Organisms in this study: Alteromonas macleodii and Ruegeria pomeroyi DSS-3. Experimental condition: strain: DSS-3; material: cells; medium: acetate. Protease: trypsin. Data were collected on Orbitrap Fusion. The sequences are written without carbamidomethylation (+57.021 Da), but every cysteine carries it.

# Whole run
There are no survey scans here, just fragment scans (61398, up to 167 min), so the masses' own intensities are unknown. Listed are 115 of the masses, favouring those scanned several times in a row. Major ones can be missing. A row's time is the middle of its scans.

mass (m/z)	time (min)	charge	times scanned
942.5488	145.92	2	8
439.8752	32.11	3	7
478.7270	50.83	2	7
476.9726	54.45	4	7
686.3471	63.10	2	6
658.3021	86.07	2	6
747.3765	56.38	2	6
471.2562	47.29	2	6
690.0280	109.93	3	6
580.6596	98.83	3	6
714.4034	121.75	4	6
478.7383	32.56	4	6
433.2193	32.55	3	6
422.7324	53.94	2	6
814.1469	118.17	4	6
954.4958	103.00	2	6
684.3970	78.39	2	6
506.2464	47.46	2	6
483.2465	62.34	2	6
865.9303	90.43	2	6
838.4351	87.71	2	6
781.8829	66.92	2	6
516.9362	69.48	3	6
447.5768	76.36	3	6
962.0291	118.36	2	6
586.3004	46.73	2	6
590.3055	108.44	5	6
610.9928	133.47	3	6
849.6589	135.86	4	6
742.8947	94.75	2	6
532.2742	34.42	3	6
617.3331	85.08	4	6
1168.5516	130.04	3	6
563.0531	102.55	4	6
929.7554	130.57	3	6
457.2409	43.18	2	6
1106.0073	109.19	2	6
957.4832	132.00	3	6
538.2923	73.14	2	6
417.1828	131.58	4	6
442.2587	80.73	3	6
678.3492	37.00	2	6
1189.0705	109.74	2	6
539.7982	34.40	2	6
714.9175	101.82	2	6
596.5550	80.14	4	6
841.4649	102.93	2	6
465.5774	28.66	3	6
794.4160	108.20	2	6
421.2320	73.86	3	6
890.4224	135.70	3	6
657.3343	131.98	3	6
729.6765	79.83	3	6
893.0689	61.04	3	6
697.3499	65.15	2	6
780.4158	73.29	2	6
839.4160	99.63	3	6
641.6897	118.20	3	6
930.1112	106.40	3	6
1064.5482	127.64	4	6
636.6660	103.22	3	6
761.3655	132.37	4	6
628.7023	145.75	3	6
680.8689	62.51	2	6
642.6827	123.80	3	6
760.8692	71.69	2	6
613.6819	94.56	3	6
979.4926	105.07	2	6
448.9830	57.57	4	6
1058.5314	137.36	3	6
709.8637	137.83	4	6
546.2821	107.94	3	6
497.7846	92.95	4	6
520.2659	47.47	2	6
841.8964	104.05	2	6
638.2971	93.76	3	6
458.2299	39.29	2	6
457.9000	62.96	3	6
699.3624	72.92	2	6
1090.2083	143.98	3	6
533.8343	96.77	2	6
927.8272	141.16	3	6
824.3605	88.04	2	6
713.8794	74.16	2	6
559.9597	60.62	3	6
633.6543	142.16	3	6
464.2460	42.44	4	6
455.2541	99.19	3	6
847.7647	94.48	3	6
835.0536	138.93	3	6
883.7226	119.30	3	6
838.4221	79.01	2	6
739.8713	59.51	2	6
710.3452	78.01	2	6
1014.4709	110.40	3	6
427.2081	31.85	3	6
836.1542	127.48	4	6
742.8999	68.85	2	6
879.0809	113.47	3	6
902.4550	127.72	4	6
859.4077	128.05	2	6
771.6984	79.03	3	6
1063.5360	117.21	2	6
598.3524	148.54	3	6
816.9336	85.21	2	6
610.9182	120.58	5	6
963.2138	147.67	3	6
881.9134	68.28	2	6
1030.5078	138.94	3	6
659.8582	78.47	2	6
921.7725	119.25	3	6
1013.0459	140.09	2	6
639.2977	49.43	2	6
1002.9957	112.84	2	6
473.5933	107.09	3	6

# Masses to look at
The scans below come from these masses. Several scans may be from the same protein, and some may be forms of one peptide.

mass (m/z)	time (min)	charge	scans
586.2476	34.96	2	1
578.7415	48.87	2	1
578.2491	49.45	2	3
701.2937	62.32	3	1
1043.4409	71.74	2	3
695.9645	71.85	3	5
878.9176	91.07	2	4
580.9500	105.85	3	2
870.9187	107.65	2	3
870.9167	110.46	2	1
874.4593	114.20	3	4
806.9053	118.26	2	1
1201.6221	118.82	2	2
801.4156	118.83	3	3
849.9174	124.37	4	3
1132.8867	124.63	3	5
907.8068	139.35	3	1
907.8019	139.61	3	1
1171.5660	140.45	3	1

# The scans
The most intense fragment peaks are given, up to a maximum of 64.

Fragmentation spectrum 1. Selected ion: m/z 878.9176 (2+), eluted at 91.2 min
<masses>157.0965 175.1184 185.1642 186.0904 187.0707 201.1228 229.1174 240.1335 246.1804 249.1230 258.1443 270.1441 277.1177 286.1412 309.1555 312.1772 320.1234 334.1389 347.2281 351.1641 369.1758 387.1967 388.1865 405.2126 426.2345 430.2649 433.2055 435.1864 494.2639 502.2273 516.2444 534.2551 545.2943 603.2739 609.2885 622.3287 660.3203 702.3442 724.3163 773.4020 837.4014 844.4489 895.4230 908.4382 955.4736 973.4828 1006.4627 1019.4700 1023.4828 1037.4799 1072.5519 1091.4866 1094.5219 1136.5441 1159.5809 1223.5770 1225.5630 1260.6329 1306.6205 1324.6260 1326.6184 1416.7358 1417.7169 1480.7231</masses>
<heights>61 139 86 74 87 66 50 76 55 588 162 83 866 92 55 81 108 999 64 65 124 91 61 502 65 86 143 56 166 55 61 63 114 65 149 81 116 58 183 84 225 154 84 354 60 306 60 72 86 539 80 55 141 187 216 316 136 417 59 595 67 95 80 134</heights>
Identified fragments: 246.1804 (y2), 347.2281 (y3), 494.2639 (y4), 609.2885 (y5), 724.3163 (y6), 837.4014 (y7), 908.4382 (y8), 1037.4799 (y9), 1136.5441 (y10), 1223.5770 (y11), 1324.6260 (y12), 1480.7231 (y14), 277.1177 (b2), 334.1389 (b3), 433.2055 (b4), 534.2551 (b5), 430.2649 (y4-CH4SO), 545.2943 (y5-CH4SO), 660.3203 (y6-CH4SO), 773.4020 (y7-CH4SO), 973.4828 (y9-CH4SO), 1019.4700 (y9-H2O), 1072.5519 (y10-CH4SO), 1159.5809 (y11-CH4SO), 1260.6329 (y12-CH4SO), 1306.6205 (y12-H2O), 516.2444 (b5-H2O), 603.2739 (b6-H2O), 702.3442 (b7-H2O), 249.1230 (a2), 405.2126 (a4), 157.0965 (internal GV), 187.0707 (internal EG), 201.1228 (internal VT), 229.1174 (internal VE), 240.1335 (internal GVT-H2O), 258.1443 (internal GVT), 286.1412 (internal EGV)
Match: FEGVTSVEALDDM(ox)TVK
Estimated probability: 0.99
From: Peptide/opine/nickel uptake family ABC transporter, periplasmic substrate-binding protein (SPO2814, Q5LPN4)
Likely interfering peptide: VIDGFMAQTGDVQYGR (2+, m/z 878.92): 175.1184 (y1), 622.3287 (y5), 895.4230 (y8), 1023.4828 (y9), 1094.5219 (y10), 1225.5630 (y11)

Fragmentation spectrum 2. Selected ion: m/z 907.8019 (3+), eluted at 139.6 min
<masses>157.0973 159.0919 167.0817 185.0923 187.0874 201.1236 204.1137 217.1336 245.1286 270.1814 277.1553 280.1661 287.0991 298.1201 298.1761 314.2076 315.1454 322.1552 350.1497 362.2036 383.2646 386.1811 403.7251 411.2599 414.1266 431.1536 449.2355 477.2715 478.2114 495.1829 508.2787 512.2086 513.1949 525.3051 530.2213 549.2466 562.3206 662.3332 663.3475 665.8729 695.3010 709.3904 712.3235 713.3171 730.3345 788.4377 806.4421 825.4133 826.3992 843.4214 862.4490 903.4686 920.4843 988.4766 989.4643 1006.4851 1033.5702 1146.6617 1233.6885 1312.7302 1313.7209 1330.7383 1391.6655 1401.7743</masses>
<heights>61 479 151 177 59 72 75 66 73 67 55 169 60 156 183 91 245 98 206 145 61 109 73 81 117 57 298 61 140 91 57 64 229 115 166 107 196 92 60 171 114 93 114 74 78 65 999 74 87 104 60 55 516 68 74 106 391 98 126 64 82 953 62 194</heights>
Identified fragments: 362.2036 (y4), 449.2355 (y5), 562.3206 (y6), 709.3904 (y7), 806.4421 (y8), 403.7251 (y8 2+), 920.4843 (y9), 1033.5702 (y10), 1146.6617 (y11), 1233.6885 (y12), 1330.7383 (y13), 665.8729 (y13 2+), 1401.7743 (y14), 431.1536 (b5), 530.2213 (b6), 730.3345 (b8), 843.4214 (b9), 1006.4851 (b10), 1391.6655 (b13), 788.4377 (y8-H2O), 508.2787 (y10-H2O 2+), 1312.7302 (y13-H2O), 1313.7209 (y13-NH3), 414.1266 (b5-NH3), 512.2086 (b6-H2O), 513.1949 (b6-NH3), 712.3235 (b8-H2O), 713.3171 (b8-NH3), 825.4133 (b9-H2O), 826.3992 (b9-NH3), 988.4766 (b10-H2O), 989.4643 (b10-NH3), 157.0973 (internal PS-CO), 167.0817 (internal PS-H2O), 185.0923 (internal PS), 201.1236 (internal SI), 217.1336 (internal PF-CO), 245.1286 (internal PF), 277.1553 (internal IY), 280.1661 (internal PSI-H2O), 287.0991 (internal DGN), 298.1761 (internal PSI), 314.2076 (internal SII), 315.1454 (internal WQ), 322.1552 (internal YW-CO), 350.1497 (internal YW), 386.1811 (internal WQA), 411.2599 (internal PSIL), 477.2715 (internal SIIY), 478.2114 (internal YWQ), 525.3051 (internal PSILN), 549.2466 (internal YWQA), 159.0919 (imm. W)
Match: GSDGNVSIIYWQAPSILNPFLSGGTK
Estimated probability: 0.99
From: Peptide/opine/nickel uptake family ABC transporter, periplasmic substrate-binding protein (SPO2814, Q5LPN4)

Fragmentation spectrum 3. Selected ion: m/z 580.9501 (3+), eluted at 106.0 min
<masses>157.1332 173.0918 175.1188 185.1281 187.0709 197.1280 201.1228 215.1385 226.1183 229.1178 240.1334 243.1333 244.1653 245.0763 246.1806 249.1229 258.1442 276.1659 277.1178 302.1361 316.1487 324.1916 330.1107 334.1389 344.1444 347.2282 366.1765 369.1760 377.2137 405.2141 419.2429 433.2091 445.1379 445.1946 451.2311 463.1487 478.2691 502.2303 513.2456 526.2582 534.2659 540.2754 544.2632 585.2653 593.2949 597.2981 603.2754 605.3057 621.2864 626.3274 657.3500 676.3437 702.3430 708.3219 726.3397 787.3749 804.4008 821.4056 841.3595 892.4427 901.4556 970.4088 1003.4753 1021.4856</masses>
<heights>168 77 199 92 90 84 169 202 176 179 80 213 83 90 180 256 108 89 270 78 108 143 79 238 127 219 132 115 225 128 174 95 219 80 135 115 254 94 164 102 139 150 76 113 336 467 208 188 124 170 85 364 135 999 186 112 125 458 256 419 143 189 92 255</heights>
Relative to scan 1, the neutral mass is about 15.99 Da lighter. Recurring here: that scan's b2, b3, b4, y2 and y3. Shifted by that mass: that scan's y4 to 478.2691, y5 to 593.2949, y6 to 708.3219, y7 to 821.4056, y8 to 892.4427.
Identified fragments: 246.1806 (y2), 347.2282 (y3), 478.2691 (y4), 593.2949 (y5), 708.3219 (y6), 821.4056 (y7), 892.4427 (y8), 1021.4856 (y9), 277.1178 (b2), 334.1389 (b3), 433.2091 (b4), 621.2864 (b6), 1003.4753 (y9-H2O), 603.2754 (b6-H2O), 702.3430 (b7-H2O), 249.1229 (a2), 405.2141 (a4), 157.1332 (internal AL-CO), 185.1281 (internal AL), 187.0709 (internal EG), 201.1228 (internal VT), 240.1334 (internal GVT-H2O), 258.1442 (internal GVT), 316.1487 (internal SVE), 344.1444 (internal LDD), 463.1487 (internal DDMT)
Match: FEGVTSVEALDDMTVK
Estimated probability: 0.99
From: Peptide/opine/nickel uptake family ABC transporter, periplasmic substrate-binding protein (SPO2814, Q5LPN4)
Likely interfering peptide: IDHFLLTPQAADLMR (3+, m/z 580.97): 175.1188 (y1), 229.1178 (b2), 366.1765 (b3), 419.2429 (y3), 513.2456 (b4), 534.2659 (y4), 605.3057 (y5), 626.3274 (b5), 676.3437 (y6), 804.4008 (y7), 901.4556 (y8)

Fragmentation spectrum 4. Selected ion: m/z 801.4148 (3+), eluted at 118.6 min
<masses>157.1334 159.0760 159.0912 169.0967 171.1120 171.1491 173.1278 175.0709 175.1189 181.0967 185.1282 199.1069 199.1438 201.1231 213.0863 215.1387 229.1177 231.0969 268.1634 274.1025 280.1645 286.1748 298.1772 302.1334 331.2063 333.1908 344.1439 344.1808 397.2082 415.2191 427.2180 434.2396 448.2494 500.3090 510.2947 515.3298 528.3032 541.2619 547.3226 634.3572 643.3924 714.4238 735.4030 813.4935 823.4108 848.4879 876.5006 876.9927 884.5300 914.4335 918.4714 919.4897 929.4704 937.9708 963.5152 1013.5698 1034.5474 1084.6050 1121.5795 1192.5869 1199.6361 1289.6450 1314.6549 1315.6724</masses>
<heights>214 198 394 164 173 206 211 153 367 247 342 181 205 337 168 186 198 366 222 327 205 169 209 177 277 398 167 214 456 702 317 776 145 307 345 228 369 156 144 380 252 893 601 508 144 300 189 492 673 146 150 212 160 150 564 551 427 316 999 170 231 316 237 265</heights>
Identified fragments: 333.1908 (y2), 434.2396 (y3), 547.3226 (y4), 634.3572 (y5), 735.4030 (y6), 848.4879 (y7), 963.5152 (y8), 1034.5474 (y9), 1121.5795 (y10), 937.9708 (y18 2+), 185.1282 (b2), 286.1748 (b3), 415.2191 (b4), 528.3032 (b5), 929.4704 (y18-NH3 2+), 268.1634 (b3-H2O), 397.2082 (b4-H2O), 510.2947 (b5-H2O), 157.1334 (a2), 500.3090 (a5), 159.0760 (internal SA), 171.1120 (internal PT-CO), 173.1278 (internal TV-CO), 181.0967 (internal PT-H2O), 199.1069 (internal PT), 201.1231 (internal TV), 213.0863 (internal TE-H2O), 215.1387 (internal LT), 229.1177 (internal VE), 231.0969 (internal TE), 274.1025 (internal SAD), 280.1645 (internal PTV-H2O), 298.1772 (internal PTV), 302.1334 (internal ATE), 344.1808 (internal TEI), 427.2180 (internal PTVE), 541.2619 (internal PTVEN), 159.0912 (imm. W)
Match: LATEIPTVENGGVSADLTSITWK
Estimated probability: 0.99
From: Peptide/opine/nickel uptake family ABC transporter, periplasmic substrate-binding protein (SPO2814, Q5LPN4)

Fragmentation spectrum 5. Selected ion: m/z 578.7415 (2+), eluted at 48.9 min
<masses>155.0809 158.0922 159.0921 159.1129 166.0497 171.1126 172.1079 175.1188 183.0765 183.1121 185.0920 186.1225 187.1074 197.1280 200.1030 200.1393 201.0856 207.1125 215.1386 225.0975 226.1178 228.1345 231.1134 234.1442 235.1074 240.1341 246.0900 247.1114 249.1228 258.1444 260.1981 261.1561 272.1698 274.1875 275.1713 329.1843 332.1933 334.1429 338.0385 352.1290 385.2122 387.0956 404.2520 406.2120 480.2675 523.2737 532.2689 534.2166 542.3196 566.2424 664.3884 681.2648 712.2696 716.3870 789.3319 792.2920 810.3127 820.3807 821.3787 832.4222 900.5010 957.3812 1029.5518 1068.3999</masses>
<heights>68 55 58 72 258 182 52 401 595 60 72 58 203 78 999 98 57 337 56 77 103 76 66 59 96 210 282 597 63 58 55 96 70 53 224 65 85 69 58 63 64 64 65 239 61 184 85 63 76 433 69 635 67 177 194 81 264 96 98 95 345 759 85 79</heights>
Identified fragments: 275.1713 (y3), 406.2120 (y4), 566.2424 (y5), 681.2648 (y6), 810.3127 (y7), 957.3812 (y8), 200.1030 (b2), 200.1393 (y2-H2O), 258.1444 (y3-NH3), 534.2166 (y9-H2O 2+), 183.0765 (b2-NH3), 172.1079 (a2)
Match: AQFEN(deam)CMGAK
Estimated probability: 0.99
From: Peptide/opine/nickel uptake family ABC transporter, periplasmic substrate-binding protein (SPO2814, Q5LPN4)

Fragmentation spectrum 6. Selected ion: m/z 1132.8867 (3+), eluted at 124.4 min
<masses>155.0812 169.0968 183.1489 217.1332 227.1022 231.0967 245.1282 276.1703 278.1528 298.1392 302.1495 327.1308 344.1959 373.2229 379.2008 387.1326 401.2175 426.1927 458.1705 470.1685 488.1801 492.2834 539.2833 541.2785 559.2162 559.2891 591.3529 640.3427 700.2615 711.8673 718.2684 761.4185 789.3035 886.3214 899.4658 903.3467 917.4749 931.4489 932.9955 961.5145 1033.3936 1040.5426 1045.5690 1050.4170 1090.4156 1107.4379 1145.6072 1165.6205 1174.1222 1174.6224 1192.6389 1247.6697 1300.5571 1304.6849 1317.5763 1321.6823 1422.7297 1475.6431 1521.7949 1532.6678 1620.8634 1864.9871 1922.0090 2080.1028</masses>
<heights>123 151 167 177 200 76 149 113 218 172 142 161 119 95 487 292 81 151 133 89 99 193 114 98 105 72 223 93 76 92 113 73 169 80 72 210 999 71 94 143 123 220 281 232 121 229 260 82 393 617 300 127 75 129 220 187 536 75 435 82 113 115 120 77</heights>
Identified fragments: 278.1528 (y2), 379.2008 (y3), 492.2834 (y4), 591.3529 (y5), 917.4749 (y8), 1045.5690 (y9), 1192.6389 (y10), 1321.6823 (y11), 1422.7297 (y12), 711.8673 (y12 2+), 1521.7949 (y13), 1620.8634 (y14), 1864.9871 (y16), 932.9955 (y16 2+), 1922.0090 (y17), 961.5145 (y17 2+), 1040.5426 (y19 2+), 1145.6072 (y21 2+), 1174.1222 (y22 2+), 1304.6849 (y24 2+), 169.0968 (b2), 298.1392 (b3), 458.1705 (b4), 559.2162 (b5), 789.3035 (b7), 903.3467 (b8), 1050.4170 (b9), 1107.4379 (b10), 1317.5763 (b12), 1475.6431 (b14), 1532.6678 (b15), 899.4658 (y8-H2O), 1174.6224 (y10-H2O), 886.3214 (b8-NH3), 1033.3936 (b9-NH3), 1090.4156 (b10-NH3), 1300.5571 (b12-NH3), 155.0812 (internal GP), 217.1332 (internal PF-CO), 227.1022 (internal PE), 231.0967 (internal TE), 245.1282 (internal PF), 276.1703 (internal FK), 302.1495 (internal FGP), 327.1308 (internal PND), 344.1959 (internal PFV), 373.2229 (internal FKP), 387.1326 (internal PEC), 401.2175 (internal GPFV), 488.1801 (internal PECT), 539.2833 (internal PNDVI), 718.2684 (internal PECTTE)
Match: APECTTENFGPIGTGPFVVTEFKPNDVITMK
Estimated probability: 0.99
From: Peptide/opine/nickel uptake family ABC transporter, periplasmic substrate-binding protein (SPO2814, Q5LPN4)

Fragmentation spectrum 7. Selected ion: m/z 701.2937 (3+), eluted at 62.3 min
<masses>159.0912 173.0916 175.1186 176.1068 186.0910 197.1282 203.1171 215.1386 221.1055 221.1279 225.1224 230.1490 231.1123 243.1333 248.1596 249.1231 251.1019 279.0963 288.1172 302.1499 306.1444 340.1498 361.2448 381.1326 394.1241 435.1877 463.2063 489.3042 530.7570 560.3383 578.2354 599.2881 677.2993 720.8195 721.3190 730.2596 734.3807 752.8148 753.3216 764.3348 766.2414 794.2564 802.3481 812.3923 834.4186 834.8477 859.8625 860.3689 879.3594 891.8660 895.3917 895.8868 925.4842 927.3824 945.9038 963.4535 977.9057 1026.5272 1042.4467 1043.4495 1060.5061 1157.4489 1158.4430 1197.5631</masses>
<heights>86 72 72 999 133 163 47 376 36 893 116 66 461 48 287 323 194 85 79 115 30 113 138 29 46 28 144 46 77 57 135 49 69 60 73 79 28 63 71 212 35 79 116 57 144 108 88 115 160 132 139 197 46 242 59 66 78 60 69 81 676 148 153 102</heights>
Identified fragments: 248.1596 (y2), 361.2448 (y3), 489.3042 (y4), 560.3383 (y5), 834.4186 (y8), 963.4535 (y9), 1060.5061 (y10), 530.7570 (y10 2+), 1197.5631 (y11), 599.2881 (y11 2+), 752.8148 (y13 2+), 891.8660 (y15 2+), 927.3824 (y16 2+), 977.9057 (y17 2+), 249.1231 (b2), 435.1877 (b4), 230.1490 (y2-H2O), 720.8195 (y13-CH4SO 2+), 859.8625 (y15-CH4SO 2+), 945.9038 (y17-CH4SO 2+), 231.1123 (b2-H2O), 302.1499 (b3-H2O), 221.1279 (a2), 173.0916 (internal TA), 197.1282 (internal LT-H2O), 215.1386 (internal LT), 251.1019 (internal DY-CO), 279.0963 (internal DY), 288.1172 (internal TAD), 721.3190 (y13-CH4SO 2+ 13C), 753.3216 (y13 2+ 13C), 860.3689 (y15-CH4SO 2+ 13C)
Match: FTADYCM(ox)HPEGGCAQLTK
Estimated probability: 0.99
From: Peptide/opine/nickel uptake family ABC transporter, periplasmic substrate-binding protein (SPO2814, Q5LPN4)
Likely interfering peptide: EIDYDSVDQCR (2+, m/z 700.29): 175.1186 (y1), 243.1333 (b2), 463.2063 (y3), 578.2354 (y4), 677.2993 (y5), 764.3348 (y6), 879.3594 (y7), 1157.4489 (y9)

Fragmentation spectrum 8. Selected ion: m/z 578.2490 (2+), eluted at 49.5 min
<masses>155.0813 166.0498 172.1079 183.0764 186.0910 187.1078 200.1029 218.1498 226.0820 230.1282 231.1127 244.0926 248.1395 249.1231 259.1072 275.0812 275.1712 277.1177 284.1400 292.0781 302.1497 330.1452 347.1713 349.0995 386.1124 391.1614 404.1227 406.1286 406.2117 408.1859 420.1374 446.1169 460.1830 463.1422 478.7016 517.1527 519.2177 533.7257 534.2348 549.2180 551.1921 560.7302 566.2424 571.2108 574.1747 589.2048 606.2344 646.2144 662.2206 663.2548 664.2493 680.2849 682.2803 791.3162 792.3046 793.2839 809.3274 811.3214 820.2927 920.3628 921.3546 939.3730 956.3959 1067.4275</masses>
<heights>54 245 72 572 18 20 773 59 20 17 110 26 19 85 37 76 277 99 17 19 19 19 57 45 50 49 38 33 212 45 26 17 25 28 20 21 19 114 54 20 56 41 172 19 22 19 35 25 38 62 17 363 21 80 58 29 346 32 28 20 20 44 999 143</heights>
Relative to scan 5, this peptide measures about 0.98 Da lighter. Shared peaks include scan 5's b2, y3, y4 and y5. Moved by the same mass: scan 5's y6 to 680.2849, y7 to 809.3274, y8 to 956.3959.
Identified fragments: 218.1498 (y2), 275.1712 (y3), 406.2117 (y4), 566.2424 (y5), 680.2849 (y6), 809.3274 (y7), 956.3959 (y8), 478.7016 (y8 2+), 200.1029 (b2), 347.1713 (b3), 549.2180 (y5-NH3), 663.2548 (y6-NH3), 791.3162 (y7-H2O), 792.3046 (y7-NH3), 939.3730 (y8-NH3), 1067.4275 (y9-NH3), 533.7257 (y9-H2O 2+), 183.0764 (b2-NH3), 330.1452 (b3-NH3), 172.1079 (a2), 226.0820 (internal EN-H2O), 244.0926 (internal EN), 249.1231 (internal FE-CO), 259.1072 (internal FE-H2O), 275.0812 (internal NC), 277.1177 (internal FE), 292.0781 (internal CM), 349.0995 (internal CMG), 386.1124 (internal ENC-H2O), 391.1614 (internal FEN), 404.1227 (internal ENC), 420.1374 (internal CMGA), 463.1422 (internal NCMG), 519.2177 (internal QFEN), 551.1921 (internal FENC)
Match: AQFENCMGAK
Estimated probability: 0.99
From: Peptide/opine/nickel uptake family ABC transporter, periplasmic substrate-binding protein (SPO2814, Q5LPN4)

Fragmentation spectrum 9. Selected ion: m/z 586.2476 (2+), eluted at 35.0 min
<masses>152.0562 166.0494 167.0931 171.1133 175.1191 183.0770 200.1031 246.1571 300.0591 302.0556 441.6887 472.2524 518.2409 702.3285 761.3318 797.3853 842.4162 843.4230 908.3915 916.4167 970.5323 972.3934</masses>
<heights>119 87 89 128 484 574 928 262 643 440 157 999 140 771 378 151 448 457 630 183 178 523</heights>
Identified fragments: 972.3934 (y8), 200.1031 (b2), 518.2409 (y5-CH4SO), 908.3915 (y8-CH4SO), 183.0770 (b2-NH3)
Match: AQFENCM(ox)GAK
Estimated probability: 0.60
Alternative assignments: another sequence or form [0.40]
From: Peptide/opine/nickel uptake family ABC transporter, periplasmic substrate-binding protein (SPO2814, Q5LPN4), if the peptide is right

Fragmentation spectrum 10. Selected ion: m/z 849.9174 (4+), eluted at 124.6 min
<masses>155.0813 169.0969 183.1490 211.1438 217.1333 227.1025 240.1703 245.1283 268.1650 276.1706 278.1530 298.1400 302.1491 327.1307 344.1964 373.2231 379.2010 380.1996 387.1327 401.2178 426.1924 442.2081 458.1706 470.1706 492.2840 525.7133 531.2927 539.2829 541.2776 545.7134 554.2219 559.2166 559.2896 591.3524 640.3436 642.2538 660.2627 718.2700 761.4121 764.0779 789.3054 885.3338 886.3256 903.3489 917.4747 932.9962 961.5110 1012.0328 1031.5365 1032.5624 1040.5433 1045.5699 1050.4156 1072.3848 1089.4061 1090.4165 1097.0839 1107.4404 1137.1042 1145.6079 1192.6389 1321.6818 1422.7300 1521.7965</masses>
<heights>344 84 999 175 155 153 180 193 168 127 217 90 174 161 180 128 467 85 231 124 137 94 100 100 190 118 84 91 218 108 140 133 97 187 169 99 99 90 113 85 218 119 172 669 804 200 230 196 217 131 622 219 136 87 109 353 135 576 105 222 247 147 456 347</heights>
The same neutral mass as scan 6, in a different charge state and at about the same time. The peaks in common include scan 6's y10, y11, y12, y13, y16 2+, y17 2+, y19 2+ and y21 2+.
Identified fragments: 278.1530 (y2), 379.2010 (y3), 492.2840 (y4), 591.3524 (y5), 917.4747 (y8), 1045.5699 (y9), 1192.6389 (y10), 1321.6818 (y11), 1422.7300 (y12), 1521.7965 (y13), 932.9962 (y16 2+), 961.5110 (y17 2+), 1012.0328 (y18 2+), 1040.5433 (y19 2+), 1097.0839 (y20 2+), 1145.6079 (y21 2+), 764.0779 (y21 3+), 169.0969 (b2), 298.1400 (b3), 458.1706 (b4), 559.2166 (b5), 660.2627 (b6), 789.3054 (b7), 903.3489 (b8), 1050.4156 (b9), 1107.4404 (b10), 1031.5365 (y19-H2O 2+), 1137.1042 (y21-NH3 2+), 642.2538 (b6-H2O), 885.3338 (b8-H2O), 886.3256 (b8-NH3), 1090.4165 (b10-NH3), 155.0813 (internal GP), 183.1490 (internal PI-CO), 211.1438 (internal PI), 217.1333 (internal PF-CO), 227.1025 (internal PE), 245.1283 (internal PF), 268.1650 (internal GPI), 276.1706 (internal FK), 302.1491 (internal FGP), 327.1307 (internal PND), 344.1964 (internal PFV), 373.2231 (internal FKP), 387.1327 (internal PEC), 401.2178 (internal GPFV), 539.2829 (internal PNDVI), 718.2700 (internal PECTTE)
Match: APECTTENFGPIGTGPFVVTEFKPNDVITMK
Estimated probability: 0.85
Alternative assignments: PAECTTENFGPIGTGPFVVTEFKPNDVITMK [0.15]
The order of two neighbouring residues is in doubt.
From: Peptide/opine/nickel uptake family ABC transporter, periplasmic substrate-binding protein (SPO2814, Q5LPN4)

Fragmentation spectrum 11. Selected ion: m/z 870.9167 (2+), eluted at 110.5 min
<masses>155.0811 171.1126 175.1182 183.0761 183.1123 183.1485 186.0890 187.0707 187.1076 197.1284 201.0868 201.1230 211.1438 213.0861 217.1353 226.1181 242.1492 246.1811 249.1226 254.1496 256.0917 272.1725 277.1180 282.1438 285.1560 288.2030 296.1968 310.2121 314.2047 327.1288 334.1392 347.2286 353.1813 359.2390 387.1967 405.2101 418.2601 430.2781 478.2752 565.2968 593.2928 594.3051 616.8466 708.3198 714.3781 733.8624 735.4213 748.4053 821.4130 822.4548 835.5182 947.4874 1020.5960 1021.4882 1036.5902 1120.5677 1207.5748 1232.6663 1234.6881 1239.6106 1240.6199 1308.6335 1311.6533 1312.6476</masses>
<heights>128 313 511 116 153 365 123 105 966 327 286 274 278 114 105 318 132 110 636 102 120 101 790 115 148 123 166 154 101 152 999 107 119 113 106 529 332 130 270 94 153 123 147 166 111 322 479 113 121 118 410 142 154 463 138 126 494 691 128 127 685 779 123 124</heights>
Same neutral mass as scan 3, in a different charge state, but 4 min later. The peaks in common include scan 3's b3, y2, y3, y4, y5, y6, y7 and y9.
Identified fragments: 246.1811 (y2), 347.2286 (y3), 478.2752 (y4), 593.2928 (y5), 708.3198 (y6), 821.4130 (y7), 1021.4882 (y9), 1120.5677 (y10), 1207.5748 (y11), 1308.6335 (y12), 277.1180 (b2), 334.1392 (b3), 249.1226 (a2)
Match: FEGVTSVEALDDMTVK
Estimated probability: 0.99
From: Peptide/opine/nickel uptake family ABC transporter, periplasmic substrate-binding protein (SPO2814, Q5LPN4)
Likely interfering peptide: AVALGAQHILLGDAEIVAAGGQENM(ox)TLSPHAAALR (4+, m/z 871.21): 171.1126 (b2), 175.1182 (y1), 242.1492 (b3), 288.2030 (y2), 359.2390 (y3), 430.2781 (y4), 735.4213 (y7), 748.4053 (b8), 822.4548 (y8), 1036.5902 (y10)

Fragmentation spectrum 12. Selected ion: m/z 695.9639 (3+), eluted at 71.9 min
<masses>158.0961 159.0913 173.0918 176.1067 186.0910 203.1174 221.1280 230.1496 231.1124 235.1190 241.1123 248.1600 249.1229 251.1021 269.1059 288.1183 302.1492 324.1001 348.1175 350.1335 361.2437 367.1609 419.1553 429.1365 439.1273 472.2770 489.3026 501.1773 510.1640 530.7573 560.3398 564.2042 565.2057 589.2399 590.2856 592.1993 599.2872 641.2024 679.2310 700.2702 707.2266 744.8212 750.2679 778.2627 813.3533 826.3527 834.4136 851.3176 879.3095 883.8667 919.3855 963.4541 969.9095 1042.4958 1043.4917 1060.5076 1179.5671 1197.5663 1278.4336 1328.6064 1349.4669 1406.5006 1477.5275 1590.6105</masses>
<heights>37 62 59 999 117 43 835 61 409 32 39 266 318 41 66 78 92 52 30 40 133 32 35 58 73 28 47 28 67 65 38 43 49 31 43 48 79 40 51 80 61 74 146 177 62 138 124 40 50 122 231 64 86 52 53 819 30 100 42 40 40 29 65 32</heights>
Against scan 7, the neutral mass is about 15.99 Da lighter. The peaks in common include scan 7's y4, y5, y8, y9, y10, y10 2+, y11 and y11 2+. Shifted by that mass, divided by the ion's charge: that scan's y13 2+ to 744.8212, y15 2+ to 883.8667, y16 2+ to 919.3855, y17 2+ to 969.9095.
Identified fragments: 248.1600 (y2), 361.2437 (y3), 489.3026 (y4), 560.3398 (y5), 834.4136 (y8), 963.4541 (y9), 1060.5076 (y10), 530.7573 (y10 2+), 1197.5663 (y11), 599.2872 (y11 2+), 1328.6064 (y12), 744.8212 (y13 2+), 826.3527 (y14 2+), 883.8667 (y15 2+), 919.3855 (y16 2+), 969.9095 (y17 2+), 249.1229 (b2), 230.1496 (y2-H2O), 472.2770 (y4-NH3), 1042.4958 (y10-H2O), 590.2856 (y11-H2O 2+), 231.1124 (b2-H2O), 302.1492 (b3-H2O), 221.1280 (a2), 173.0918 (internal TA), 235.1190 (internal HP), 241.1123 (internal MH-CO), 269.1059 (internal MH), 288.1183 (internal TAD), 324.1001 (internal YC), 350.1335 (internal ADY), 429.1365 (internal CMH), 439.1273 (internal DYC), 501.1773 (internal PEGGC), 510.1640 (internal ADYC), 592.1993 (internal YCMH), 1043.4917 (y10-H2O 13C)
Match: FTADYCMHPEGGCAQLTK
Estimated probability: 0.99
From: Peptide/opine/nickel uptake family ABC transporter, periplasmic substrate-binding protein (SPO2814, Q5LPN4)

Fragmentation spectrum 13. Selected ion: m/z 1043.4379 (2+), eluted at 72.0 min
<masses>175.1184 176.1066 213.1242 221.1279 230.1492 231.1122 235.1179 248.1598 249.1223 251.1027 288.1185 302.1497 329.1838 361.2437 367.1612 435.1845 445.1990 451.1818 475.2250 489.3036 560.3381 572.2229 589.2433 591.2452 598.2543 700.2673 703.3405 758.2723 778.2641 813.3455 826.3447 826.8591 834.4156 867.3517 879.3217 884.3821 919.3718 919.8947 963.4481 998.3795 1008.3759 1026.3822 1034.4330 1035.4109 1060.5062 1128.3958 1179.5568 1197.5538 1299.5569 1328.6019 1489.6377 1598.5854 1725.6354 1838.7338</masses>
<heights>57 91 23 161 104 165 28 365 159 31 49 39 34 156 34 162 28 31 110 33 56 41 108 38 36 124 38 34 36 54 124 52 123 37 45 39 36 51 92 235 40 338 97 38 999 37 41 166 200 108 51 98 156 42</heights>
Same neutral mass as scan 12, at another charge and at about the same time. Shared peaks include scan 12's y5, y8, y9, y10, y11, y12, y14 2+ and y16 2+.
Identified fragments: 248.1598 (y2), 361.2437 (y3), 489.3036 (y4), 560.3381 (y5), 834.4156 (y8), 963.4481 (y9), 1060.5062 (y10), 1197.5538 (y11), 1328.6019 (y12), 826.3447 (y14 2+), 919.3718 (y16 2+), 249.1223 (b2), 435.1845 (b4), 598.2543 (b5), 758.2723 (b6), 1026.3822 (b8), 1725.6354 (b15), 1838.7338 (b16), 230.1492 (y2-H2O), 703.3405 (y6-NH3), 1179.5568 (y11-H2O), 231.1122 (b2-H2O), 302.1497 (b3-H2O), 1008.3759 (b8-H2O), 221.1279 (a2), 998.3795 (a8), 1034.4330 (precursor-H2O 2+), 235.1179 (internal HP), 288.1185 (internal TAD), 451.1818 (internal TADY)
Match: FTADYCMHPEGGCAQLTK
Estimated probability: 0.90
From: Peptide/opine/nickel uptake family ABC transporter, periplasmic substrate-binding protein (SPO2814, Q5LPN4)

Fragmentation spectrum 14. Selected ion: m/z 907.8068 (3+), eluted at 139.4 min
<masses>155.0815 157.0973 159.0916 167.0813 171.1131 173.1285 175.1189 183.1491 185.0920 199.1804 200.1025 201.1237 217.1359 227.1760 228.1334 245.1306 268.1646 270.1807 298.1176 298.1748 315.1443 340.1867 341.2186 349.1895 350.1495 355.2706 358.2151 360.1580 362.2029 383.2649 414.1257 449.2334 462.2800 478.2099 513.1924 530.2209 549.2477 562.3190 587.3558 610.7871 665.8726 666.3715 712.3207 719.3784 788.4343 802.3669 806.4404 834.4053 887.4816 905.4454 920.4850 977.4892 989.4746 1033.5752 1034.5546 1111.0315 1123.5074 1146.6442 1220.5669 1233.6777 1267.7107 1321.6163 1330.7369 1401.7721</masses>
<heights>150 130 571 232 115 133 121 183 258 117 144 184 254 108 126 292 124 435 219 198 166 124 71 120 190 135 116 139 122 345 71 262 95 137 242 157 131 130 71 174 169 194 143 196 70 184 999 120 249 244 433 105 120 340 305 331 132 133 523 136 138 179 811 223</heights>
Same precursor as scan 2 and at about the same time. Shared peaks include that scan's y8, y9, y10, y11, y12, y13, y13 2+ and y14.
Identified fragments: 362.2029 (y4), 449.2334 (y5), 562.3190 (y6), 806.4404 (y8), 920.4850 (y9), 1033.5752 (y10), 1146.6442 (y11), 1233.6777 (y12), 1330.7369 (y13), 665.8726 (y13 2+), 1401.7721 (y14), 530.2209 (b6), 788.4343 (y8-H2O), 414.1257 (b5-NH3), 513.1924 (b6-NH3), 712.3207 (b8-H2O), 298.1748 (internal PSI), 341.2186 (internal ILN), 358.2151 (internal PFL), 478.2099 (internal YWQ), 549.2477 (internal YWQA), 159.0916 (imm. W), 666.3715 (y13 2+ 13C)
Match: GSDGNVSIIYWQAPSILNPFLSGGTK
Estimated probability: 0.90
From: Peptide/opine/nickel uptake family ABC transporter, periplasmic substrate-binding protein (SPO2814, Q5LPN4)
Likely interfering peptide: IGVILGFTGPIESLTPSMADGAELAMK (3+, m/z 906.81): 171.1131 (b2), 270.1807 (b3), 349.1895 (y3), 383.2649 (b4), 719.3784 (y7), 834.4053 (y8), 905.4454 (y9), 1123.5074 (y11), 1220.5669 (y12), 1321.6163 (y13)

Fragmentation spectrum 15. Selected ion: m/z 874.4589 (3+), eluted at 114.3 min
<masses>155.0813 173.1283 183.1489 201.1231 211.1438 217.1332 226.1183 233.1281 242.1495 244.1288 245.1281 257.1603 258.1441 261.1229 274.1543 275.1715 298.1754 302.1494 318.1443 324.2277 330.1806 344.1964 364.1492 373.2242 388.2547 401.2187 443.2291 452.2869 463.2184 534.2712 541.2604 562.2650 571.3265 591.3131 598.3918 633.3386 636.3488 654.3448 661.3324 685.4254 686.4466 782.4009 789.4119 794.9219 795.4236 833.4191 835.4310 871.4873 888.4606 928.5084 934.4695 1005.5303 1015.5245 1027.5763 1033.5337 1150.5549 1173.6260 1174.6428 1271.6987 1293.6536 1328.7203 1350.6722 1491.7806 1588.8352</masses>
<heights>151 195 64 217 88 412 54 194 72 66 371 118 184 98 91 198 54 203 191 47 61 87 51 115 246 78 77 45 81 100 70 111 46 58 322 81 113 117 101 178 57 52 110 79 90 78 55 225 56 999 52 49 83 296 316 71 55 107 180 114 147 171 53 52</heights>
Identified fragments: 275.1715 (y2), 388.2547 (y3), 598.3918 (y5), 685.4254 (y6), 871.4873 (y8), 928.5084 (y9), 1027.5763 (y10), 1174.6428 (y11), 1271.6987 (y12), 636.3488 (y12 2+), 1328.7203 (y13), 1491.7806 (y14), 1588.8352 (y15), 794.9219 (y15 2+), 201.1231 (b2), 463.2184 (b4), 591.3131 (b5), 789.4119 (b7), 1033.5337 (b9), 1293.6536 (b11), 1350.6722 (b12), 257.1603 (y2-H2O), 258.1441 (y2-NH3), 330.1806 (b3-H2O), 1015.5245 (b9-H2O), 173.1283 (a2), 155.0813 (internal GP), 183.1489 (internal PI-CO), 211.1438 (internal PI), 217.1332 (internal PF-CO), 233.1281 (internal PY-CO), 242.1495 (internal IQ), 244.1288 (internal DK), 245.1281 (internal PF), 261.1229 (internal PY), 298.1754 (internal SPI), 302.1494 (internal GPF), 318.1443 (internal PYG), 324.2277 (internal PII), 344.1964 (internal PFV), 364.1492 (internal TFD), 401.2187 (internal GPFV), 443.2291 (internal PTPF), 452.2869 (internal PIIQ), 562.2650 (internal PFPYG), 661.3324 (internal PYGPFV), 795.4236 (y15 2+ 13C)
Match: VTFDKPTPFPYGPFVGGESPIIQK
Estimated probability: 0.99
From: Peptide/opine/nickel uptake family ABC transporter, periplasmic substrate-binding protein (SPO2814, Q5LPN4)

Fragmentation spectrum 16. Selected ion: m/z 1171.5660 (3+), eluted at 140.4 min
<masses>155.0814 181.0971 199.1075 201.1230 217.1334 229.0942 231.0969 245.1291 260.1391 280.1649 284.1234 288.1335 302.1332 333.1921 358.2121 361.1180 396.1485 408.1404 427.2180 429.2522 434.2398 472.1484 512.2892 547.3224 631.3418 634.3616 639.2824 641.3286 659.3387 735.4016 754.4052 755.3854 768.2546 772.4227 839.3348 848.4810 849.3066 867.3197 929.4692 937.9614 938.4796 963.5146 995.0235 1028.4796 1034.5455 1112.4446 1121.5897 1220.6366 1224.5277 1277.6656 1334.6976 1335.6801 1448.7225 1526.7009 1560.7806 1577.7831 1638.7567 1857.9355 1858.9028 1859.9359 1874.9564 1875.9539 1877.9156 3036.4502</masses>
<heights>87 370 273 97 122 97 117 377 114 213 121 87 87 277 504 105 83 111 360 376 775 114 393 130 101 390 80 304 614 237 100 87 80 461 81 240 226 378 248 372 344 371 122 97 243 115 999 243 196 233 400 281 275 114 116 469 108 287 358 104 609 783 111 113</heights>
Relative to scan 4, this peptide measures about 1110.45 Da heavier. Recurring here: scan 4's y4, y5, y6, y7, y8, y9, y10 and y18 2+. Shifted by that mass: scan 4's b5 to 1638.7567 (b15 here).
Identified fragments: 333.1921 (y2), 434.2398 (y3), 547.3224 (y4), 634.3616 (y5), 735.4016 (y6), 848.4810 (y7), 963.5146 (y8), 1034.5455 (y9), 1121.5897 (y10), 1220.6366 (y11), 1277.6656 (y12), 1334.6976 (y13), 1448.7225 (y14), 1577.7831 (y15), 1874.9564 (y18), 937.9614 (y18 2+), 408.1404 (b3), 768.2546 (b7), 867.3197 (b8), 1224.5277 (b11), 1638.7567 (b15), 659.3387 (y13-NH3 2+), 1560.7806 (y15-NH3), 1857.9355 (y18-NH3), 929.4692 (y18-NH3 2+), 849.3066 (b8-H2O), 181.0971 (internal PT-H2O), 199.1075 (internal PT), 201.1230 (internal TV), 217.1334 (internal PF-CO), 229.0942 (internal NGG), 231.0969 (internal TE), 245.1291 (internal PF), 260.1391 (internal TW-CO), 284.1234 (internal ATE-H2O), 288.1335 (internal TW), 302.1332 (internal ATE), 358.2121 (internal PFL), 361.1180 (internal N(deam)GGM), 427.2180 (internal PTVE), 429.2522 (internal PFLA), 1875.9539 (y18 13C)
Match: YDEN(deam)GGMVPFLATEIPTVENGGVSADLTSITWK
Estimated probability: 0.90
From: Peptide/opine/nickel uptake family ABC transporter, periplasmic substrate-binding protein (SPO2814, Q5LPN4)

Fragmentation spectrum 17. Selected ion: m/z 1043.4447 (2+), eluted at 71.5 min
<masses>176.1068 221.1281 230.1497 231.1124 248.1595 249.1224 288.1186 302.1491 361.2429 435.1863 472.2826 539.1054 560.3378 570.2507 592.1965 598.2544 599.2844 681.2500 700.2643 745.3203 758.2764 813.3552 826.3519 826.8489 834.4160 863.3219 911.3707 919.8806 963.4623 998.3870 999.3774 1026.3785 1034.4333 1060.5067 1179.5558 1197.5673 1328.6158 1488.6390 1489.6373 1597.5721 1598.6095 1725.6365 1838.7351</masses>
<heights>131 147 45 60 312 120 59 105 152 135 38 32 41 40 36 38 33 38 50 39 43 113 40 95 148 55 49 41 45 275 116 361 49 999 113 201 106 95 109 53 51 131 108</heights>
The same neutral mass as scan 12, in a different charge state and at about the same time. Shared peaks include scan 12's y5, y8, y9, y10, y11, y11 2+, y12 and y14 2+.
Identified fragments: 248.1595 (y2), 361.2429 (y3), 560.3378 (y5), 834.4160 (y8), 963.4623 (y9), 1060.5067 (y10), 1197.5673 (y11), 599.2844 (y11 2+), 1328.6158 (y12), 1488.6390 (y13), 826.3519 (y14 2+), 249.1224 (b2), 435.1863 (b4), 598.2544 (b5), 758.2764 (b6), 1026.3785 (b8), 1597.5721 (b14), 1725.6365 (b15), 863.3219 (b15 2+), 1838.7351 (b16), 919.8806 (b16 2+), 230.1497 (y2-H2O), 472.2826 (y4-NH3), 1179.5558 (y11-H2O), 231.1124 (b2-H2O), 302.1491 (b3-H2O), 221.1281 (a2), 570.2507 (a5), 998.3870 (a8), 1034.4333 (precursor-H2O 2+), 288.1186 (internal TAD), 592.1965 (internal YCMH), 1489.6373 (y13 13C)
Match: FTADYCMHPEGGCAQLTK
Estimated probability: 0.99
From: Peptide/opine/nickel uptake family ABC transporter, periplasmic substrate-binding protein (SPO2814, Q5LPN4)

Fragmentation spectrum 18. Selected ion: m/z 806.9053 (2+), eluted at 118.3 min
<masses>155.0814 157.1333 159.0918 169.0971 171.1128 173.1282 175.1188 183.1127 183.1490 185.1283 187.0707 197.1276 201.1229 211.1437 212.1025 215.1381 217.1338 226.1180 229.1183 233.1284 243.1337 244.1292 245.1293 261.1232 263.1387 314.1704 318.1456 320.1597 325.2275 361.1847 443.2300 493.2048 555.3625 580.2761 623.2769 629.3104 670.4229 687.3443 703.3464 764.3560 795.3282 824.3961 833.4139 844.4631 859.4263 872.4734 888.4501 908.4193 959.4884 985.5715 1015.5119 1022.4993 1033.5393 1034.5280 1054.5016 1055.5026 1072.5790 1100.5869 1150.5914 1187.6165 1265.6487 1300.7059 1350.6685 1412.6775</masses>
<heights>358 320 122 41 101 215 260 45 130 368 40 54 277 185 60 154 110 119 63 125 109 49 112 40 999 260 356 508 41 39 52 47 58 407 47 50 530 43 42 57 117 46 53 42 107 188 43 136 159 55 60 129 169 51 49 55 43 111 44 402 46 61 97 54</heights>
Compared with scan 15, the neutral mass is about 1008.56 Da lighter. Recurring here: that scan's b2, b9 and b12. Moved by the same mass: that scan's y12 to 263.1387 (y2 here), y13 to 320.1597 (y3 here), y15 to 580.2761 (y5 here).
Identified fragments: 263.1387 (y2), 320.1597 (y3), 580.2761 (y5), 824.3961 (y7), 1022.4993 (y9), 1150.5914 (y10), 1412.6775 (y12), 201.1229 (b2), 1033.5393 (b9), 1350.6685 (b12), 245.1293 (y2-H2O), 183.1127 (b2-H2O), 173.1282 (a2), 318.1456 (internal PYG), 443.2300 (internal PTPF), 703.3464 (internal PTPFPY)
Match: VTFDKPTPFPYGPF
Estimated probability: 0.99
From: Peptide/opine/nickel uptake family ABC transporter, periplasmic substrate-binding protein (SPO2814, Q5LPN4)

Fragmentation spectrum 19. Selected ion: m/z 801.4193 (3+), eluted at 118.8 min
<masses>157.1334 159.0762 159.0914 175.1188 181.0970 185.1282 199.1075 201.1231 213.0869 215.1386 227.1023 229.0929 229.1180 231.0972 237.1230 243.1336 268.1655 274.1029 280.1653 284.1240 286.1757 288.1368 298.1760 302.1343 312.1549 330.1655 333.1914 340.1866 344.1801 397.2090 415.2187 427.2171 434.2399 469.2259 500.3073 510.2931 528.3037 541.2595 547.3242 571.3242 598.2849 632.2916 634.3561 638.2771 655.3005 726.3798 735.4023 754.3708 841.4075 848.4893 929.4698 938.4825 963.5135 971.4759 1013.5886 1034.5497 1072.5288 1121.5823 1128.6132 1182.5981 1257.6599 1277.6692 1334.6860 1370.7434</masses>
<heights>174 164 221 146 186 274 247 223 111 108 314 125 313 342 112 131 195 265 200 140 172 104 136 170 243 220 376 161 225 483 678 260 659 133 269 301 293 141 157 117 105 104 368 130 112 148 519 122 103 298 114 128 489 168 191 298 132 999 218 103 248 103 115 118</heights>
The same precursor as scan 4 and at about the same time. Shared peaks include scan 4's y3, y4, y5, y6, y7, y8, y9 and y10.
Identified fragments: 333.1914 (y2), 434.2399 (y3), 547.3242 (y4), 634.3561 (y5), 735.4023 (y6), 848.4893 (y7), 963.5135 (y8), 1034.5497 (y9), 1121.5823 (y10), 1277.6692 (y12), 1334.6860 (y13), 185.1282 (b2), 286.1757 (b3), 415.2187 (b4), 528.3037 (b5), 1182.5981 (b12), 929.4698 (y18-NH3 2+), 268.1655 (b3-H2O), 397.2090 (b4-H2O), 510.2931 (b5-H2O), 157.1334 (a2), 500.3073 (a5), 159.0762 (internal SA), 181.0970 (internal PT-H2O), 199.1075 (internal PT), 201.1231 (internal TV), 213.0869 (internal TE-H2O), 215.1386 (internal LT), 229.0929 (internal NGG), 229.1180 (internal VE), 231.0972 (internal TE), 243.1336 (internal EI), 274.1029 (internal SAD), 280.1653 (internal PTV-H2O), 284.1240 (internal ATE-H2O), 298.1760 (internal PTV), 302.1343 (internal ATE), 312.1549 (internal TVE-H2O), 330.1655 (internal TVE), 340.1866 (internal EIP), 344.1801 (internal TEI), 427.2171 (internal PTVE), 541.2595 (internal PTVEN), 598.2849 (internal PTVENG), 159.0914 (imm. W)
Match: LATEIPTVENGGVSADLTSITWK
Estimated probability: 0.99
From: Peptide/opine/nickel uptake family ABC transporter, periplasmic substrate-binding protein (SPO2814, Q5LPN4)

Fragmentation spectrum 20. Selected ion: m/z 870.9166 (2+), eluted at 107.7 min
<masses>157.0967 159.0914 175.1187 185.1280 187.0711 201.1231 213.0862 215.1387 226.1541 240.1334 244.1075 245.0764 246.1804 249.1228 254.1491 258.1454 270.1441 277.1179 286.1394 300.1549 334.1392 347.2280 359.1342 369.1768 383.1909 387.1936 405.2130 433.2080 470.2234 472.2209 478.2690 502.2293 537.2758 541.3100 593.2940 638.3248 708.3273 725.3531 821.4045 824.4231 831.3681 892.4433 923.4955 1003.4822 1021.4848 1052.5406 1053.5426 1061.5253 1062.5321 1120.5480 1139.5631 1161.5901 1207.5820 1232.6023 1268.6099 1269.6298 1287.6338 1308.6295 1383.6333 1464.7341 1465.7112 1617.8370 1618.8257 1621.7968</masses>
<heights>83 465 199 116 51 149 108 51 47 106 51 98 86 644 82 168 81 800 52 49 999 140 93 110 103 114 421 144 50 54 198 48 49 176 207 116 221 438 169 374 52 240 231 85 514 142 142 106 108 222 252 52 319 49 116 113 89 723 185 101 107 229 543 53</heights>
The same precursor as scan 11, but 3 min earlier. Recurring here: that scan's y4, y5, y6, y7, y9, y10, y11 and y12.
Identified fragments: 246.1804 (y2), 347.2280 (y3), 478.2690 (y4), 593.2940 (y5), 708.3273 (y6), 821.4045 (y7), 892.4433 (y8), 1021.4848 (y9), 1120.5480 (y10), 1207.5820 (y11), 1308.6295 (y12), 1464.7341 (y14), 277.1179 (b2), 334.1392 (b3), 433.2080 (b4), 1003.4822 (y9-H2O), 249.1228 (a2), 405.2130 (a4), 157.0967 (internal GV), 185.1280 (internal AL), 187.0711 (internal EG), 201.1231 (internal VT), 240.1334 (internal GVT-H2O), 258.1454 (internal GVT), 286.1394 (internal EGV), 300.1549 (internal VEA)
Match: FEGVTSVEALDDMTVK
Estimated probability: 0.99
From: Peptide/opine/nickel uptake family ABC transporter, periplasmic substrate-binding protein (SPO2814, Q5LPN4)

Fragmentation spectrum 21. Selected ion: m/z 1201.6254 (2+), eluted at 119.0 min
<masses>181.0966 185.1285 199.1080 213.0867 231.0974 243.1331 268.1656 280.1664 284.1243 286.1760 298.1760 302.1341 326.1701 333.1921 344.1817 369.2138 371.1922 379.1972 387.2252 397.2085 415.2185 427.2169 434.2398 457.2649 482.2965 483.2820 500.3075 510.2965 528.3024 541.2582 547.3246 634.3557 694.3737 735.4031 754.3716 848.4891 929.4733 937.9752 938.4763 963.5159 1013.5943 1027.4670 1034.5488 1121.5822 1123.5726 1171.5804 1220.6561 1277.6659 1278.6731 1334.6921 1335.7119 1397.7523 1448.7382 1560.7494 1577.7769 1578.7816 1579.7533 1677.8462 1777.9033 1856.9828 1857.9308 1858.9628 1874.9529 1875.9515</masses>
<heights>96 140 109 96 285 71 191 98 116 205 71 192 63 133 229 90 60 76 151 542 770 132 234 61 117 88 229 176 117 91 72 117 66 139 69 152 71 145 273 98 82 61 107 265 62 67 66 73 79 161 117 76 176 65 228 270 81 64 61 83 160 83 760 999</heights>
The same neutral mass as scan 19, in a different charge state and at about the same time. Shared peaks include scan 19's y5, y6, y7, y8, y9, y10, y12 and y13.
Identified fragments: 333.1921 (y2), 434.2398 (y3), 547.3246 (y4), 634.3557 (y5), 735.4031 (y6), 848.4891 (y7), 963.5159 (y8), 1034.5488 (y9), 1121.5822 (y10), 1220.6561 (y11), 1277.6659 (y12), 1334.6921 (y13), 1448.7382 (y14), 1577.7769 (y15), 1777.9033 (y17), 1874.9529 (y18), 937.9752 (y18 2+), 185.1285 (b2), 286.1760 (b3), 415.2185 (b4), 528.3024 (b5), 1560.7494 (y15-NH3), 1857.9308 (y18-NH3), 929.4733 (y18-NH3 2+), 268.1656 (b3-H2O), 397.2085 (b4-H2O), 510.2965 (b5-H2O), 387.2252 (a4), 500.3075 (a5), 181.0966 (internal PT-H2O), 199.1080 (internal PT), 213.0867 (internal TE-H2O), 231.0974 (internal TE), 243.1331 (internal EI), 280.1664 (internal PTV-H2O), 284.1243 (internal ATE-H2O), 298.1760 (internal PTV), 302.1341 (internal ATE), 326.1701 (internal TEI-H2O), 344.1817 (internal TEI), 427.2169 (internal PTVE), 541.2582 (internal PTVEN), 938.4763 (y18 2+ 13C), 1278.6731 (y12 13C), 1578.7816 (y15 13C), 1875.9515 (y18 13C)
Match: LATEIPTVENGGVSADLTSITWK
Estimated probability: 0.99
From: Peptide/opine/nickel uptake family ABC transporter, periplasmic substrate-binding protein (SPO2814, Q5LPN4)

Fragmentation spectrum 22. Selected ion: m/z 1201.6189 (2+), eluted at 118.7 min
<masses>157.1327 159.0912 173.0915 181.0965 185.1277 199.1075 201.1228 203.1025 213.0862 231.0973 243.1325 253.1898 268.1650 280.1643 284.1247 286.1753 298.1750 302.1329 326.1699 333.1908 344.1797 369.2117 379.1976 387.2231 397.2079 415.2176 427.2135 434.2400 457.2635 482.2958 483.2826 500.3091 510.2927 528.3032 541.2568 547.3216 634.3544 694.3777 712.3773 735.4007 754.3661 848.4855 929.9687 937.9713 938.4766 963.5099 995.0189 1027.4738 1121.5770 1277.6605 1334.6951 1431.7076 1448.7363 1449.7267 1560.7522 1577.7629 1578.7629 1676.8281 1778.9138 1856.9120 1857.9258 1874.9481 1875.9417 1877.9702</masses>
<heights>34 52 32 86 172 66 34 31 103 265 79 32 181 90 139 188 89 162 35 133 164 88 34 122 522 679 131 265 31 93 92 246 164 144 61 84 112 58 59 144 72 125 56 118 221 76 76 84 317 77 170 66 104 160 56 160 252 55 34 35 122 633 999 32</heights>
Same neutral mass as scan 4, at another charge and at about the same time. The peaks in common include scan 4's y3, y4, y5, y6, y7, y8, y10 and y18 2+.
Identified fragments: 333.1908 (y2), 434.2400 (y3), 547.3216 (y4), 634.3544 (y5), 735.4007 (y6), 848.4855 (y7), 963.5099 (y8), 1121.5770 (y10), 1277.6605 (y12), 1334.6951 (y13), 1448.7363 (y14), 1577.7629 (y15), 1676.8281 (y16), 1874.9481 (y18), 937.9713 (y18 2+), 185.1277 (b2), 286.1753 (b3), 415.2176 (b4), 528.3032 (b5), 1431.7076 (y14-NH3), 1560.7522 (y15-NH3), 1856.9120 (y18-H2O), 1857.9258 (y18-NH3), 268.1650 (b3-H2O), 397.2079 (b4-H2O), 510.2927 (b5-H2O), 157.1327 (a2), 387.2231 (a4), 500.3091 (a5), 173.0915 (internal AT), 181.0965 (internal PT-H2O), 199.1075 (internal PT), 201.1228 (internal TV), 203.1025 (internal TE-CO), 213.0862 (internal TE-H2O), 231.0973 (internal TE), 243.1325 (internal EI), 280.1643 (internal PTV-H2O), 284.1247 (internal ATE-H2O), 298.1750 (internal PTV), 302.1329 (internal ATE), 326.1699 (internal TEI-H2O), 344.1797 (internal TEI), 427.2135 (internal PTVE), 541.2568 (internal PTVEN), 159.0912 (imm. W), 938.4766 (y18 2+ 13C), 1578.7629 (y15 13C), 1875.9417 (y18 13C)
Match: LATEIPTVENGGVSADLTSITWK
Estimated probability: 0.99
From: Peptide/opine/nickel uptake family ABC transporter, periplasmic substrate-binding protein (SPO2814, Q5LPN4)

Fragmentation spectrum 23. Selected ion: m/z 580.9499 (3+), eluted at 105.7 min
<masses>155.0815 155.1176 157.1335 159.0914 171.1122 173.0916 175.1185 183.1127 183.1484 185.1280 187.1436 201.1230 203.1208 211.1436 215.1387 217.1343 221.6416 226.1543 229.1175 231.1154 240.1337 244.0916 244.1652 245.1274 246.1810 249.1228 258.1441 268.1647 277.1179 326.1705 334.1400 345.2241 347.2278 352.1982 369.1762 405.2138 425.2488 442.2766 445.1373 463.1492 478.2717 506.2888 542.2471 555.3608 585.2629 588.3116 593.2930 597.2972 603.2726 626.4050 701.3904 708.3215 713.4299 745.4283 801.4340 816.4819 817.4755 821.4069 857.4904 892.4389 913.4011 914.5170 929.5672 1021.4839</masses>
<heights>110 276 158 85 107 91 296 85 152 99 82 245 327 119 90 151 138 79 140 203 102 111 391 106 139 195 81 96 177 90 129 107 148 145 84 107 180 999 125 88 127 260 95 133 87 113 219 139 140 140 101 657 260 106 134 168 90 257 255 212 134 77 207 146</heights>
The same precursor as scan 3 and at about the same time. The peaks in common include that scan's y2, y3, y4, y5, y6, y7, y8 and y9.
Identified fragments: 246.1810 (y2), 347.2278 (y3), 478.2717 (y4), 593.2930 (y5), 708.3215 (y6), 821.4069 (y7), 892.4389 (y8), 1021.4839 (y9), 277.1179 (b2), 334.1400 (b3), 603.2726 (b6-H2O), 249.1228 (a2), 240.1337 (internal GVT-H2O), 258.1441 (internal GVT), 463.1492 (internal DDMT)
Match: FEGVTSVEALDDMTVK
Estimated probability: 0.99
From: Peptide/opine/nickel uptake family ABC transporter, periplasmic substrate-binding protein (SPO2814, Q5LPN4)
Likely interfering peptide: TIHWCGTGLSAIPGLR (3+, m/z 580.31): 175.1185 (y1), 215.1387 (b2), 345.2241 (y3), 352.1982 (b3), 442.2766 (y4), 555.3608 (y5), 713.4299 (y7), 913.4011 (b8)

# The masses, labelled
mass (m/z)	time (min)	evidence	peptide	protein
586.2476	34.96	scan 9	AQFENCM(ox)GAK (uncertain)	Peptide/opine/nickel uptake family ABC transporter, periplasmic substrate-binding protein (Q5LPN4), if the peptide is right
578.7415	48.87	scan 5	AQFEN(deam)CMGAK	Peptide/opine/nickel uptake family ABC transporter, periplasmic substrate-binding protein (Q5LPN4)
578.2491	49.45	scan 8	AQFENCMGAK	Peptide/opine/nickel uptake family ABC transporter, periplasmic substrate-binding protein (Q5LPN4)
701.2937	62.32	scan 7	FTADYCM(ox)HPEGGCAQLTK	Peptide/opine/nickel uptake family ABC transporter, periplasmic substrate-binding protein (Q5LPN4)
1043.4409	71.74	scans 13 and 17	FTADYCMHPEGGCAQLTK	Peptide/opine/nickel uptake family ABC transporter, periplasmic substrate-binding protein (Q5LPN4)
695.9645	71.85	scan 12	FTADYCMHPEGGCAQLTK	Peptide/opine/nickel uptake family ABC transporter, periplasmic substrate-binding protein (Q5LPN4)
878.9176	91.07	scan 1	FEGVTSVEALDDM(ox)TVK	Peptide/opine/nickel uptake family ABC transporter, periplasmic substrate-binding protein (Q5LPN4)
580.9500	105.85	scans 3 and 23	FEGVTSVEALDDMTVK	Peptide/opine/nickel uptake family ABC transporter, periplasmic substrate-binding protein (Q5LPN4)
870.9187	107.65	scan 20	FEGVTSVEALDDMTVK	Peptide/opine/nickel uptake family ABC transporter, periplasmic substrate-binding protein (Q5LPN4)
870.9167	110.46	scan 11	FEGVTSVEALDDMTVK	Peptide/opine/nickel uptake family ABC transporter, periplasmic substrate-binding protein (Q5LPN4)
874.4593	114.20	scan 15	VTFDKPTPFPYGPFVGGESPIIQK	Peptide/opine/nickel uptake family ABC transporter, periplasmic substrate-binding protein (Q5LPN4)
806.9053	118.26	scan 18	VTFDKPTPFPYGPF	Peptide/opine/nickel uptake family ABC transporter, periplasmic substrate-binding protein (Q5LPN4)
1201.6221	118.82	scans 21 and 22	LATEIPTVENGGVSADLTSITWK	Peptide/opine/nickel uptake family ABC transporter, periplasmic substrate-binding protein (Q5LPN4)
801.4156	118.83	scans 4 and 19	LATEIPTVENGGVSADLTSITWK	Peptide/opine/nickel uptake family ABC transporter, periplasmic substrate-binding protein (Q5LPN4)
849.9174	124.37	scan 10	APECTTENFGPIGTGPFVVTEFKPNDVITMK	Peptide/opine/nickel uptake family ABC transporter, periplasmic substrate-binding protein (Q5LPN4)
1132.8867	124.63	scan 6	APECTTENFGPIGTGPFVVTEFKPNDVITMK	Peptide/opine/nickel uptake family ABC transporter, periplasmic substrate-binding protein (Q5LPN4)
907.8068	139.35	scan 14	GSDGNVSIIYWQAPSILNPFLSGGTK	Peptide/opine/nickel uptake family ABC transporter, periplasmic substrate-binding protein (Q5LPN4)
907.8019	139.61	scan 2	GSDGNVSIIYWQAPSILNPFLSGGTK	Peptide/opine/nickel uptake family ABC transporter, periplasmic substrate-binding protein (Q5LPN4)
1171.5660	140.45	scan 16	YDEN(deam)GGMVPFLATEIPTVENGGVSADLTSITWK	Peptide/opine/nickel uptake family ABC transporter, periplasmic substrate-binding protein (Q5LPN4)

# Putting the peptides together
- Scans 1, 2, 3, 4, 5, 6, 7, 8, 10, 11, 12, 13, 14, 15, 16, 17, 18, 19, 20, 21, 22 and 23: 9 peptides of Peptide/opine/nickel uptake family ABC transporter, periplasmic substrate-binding protein (SPO2814, Q5LPN4). These scans cover residues 32-57, 72-104 and 124-222 of its 573 residues. Scan 9 may belong here too.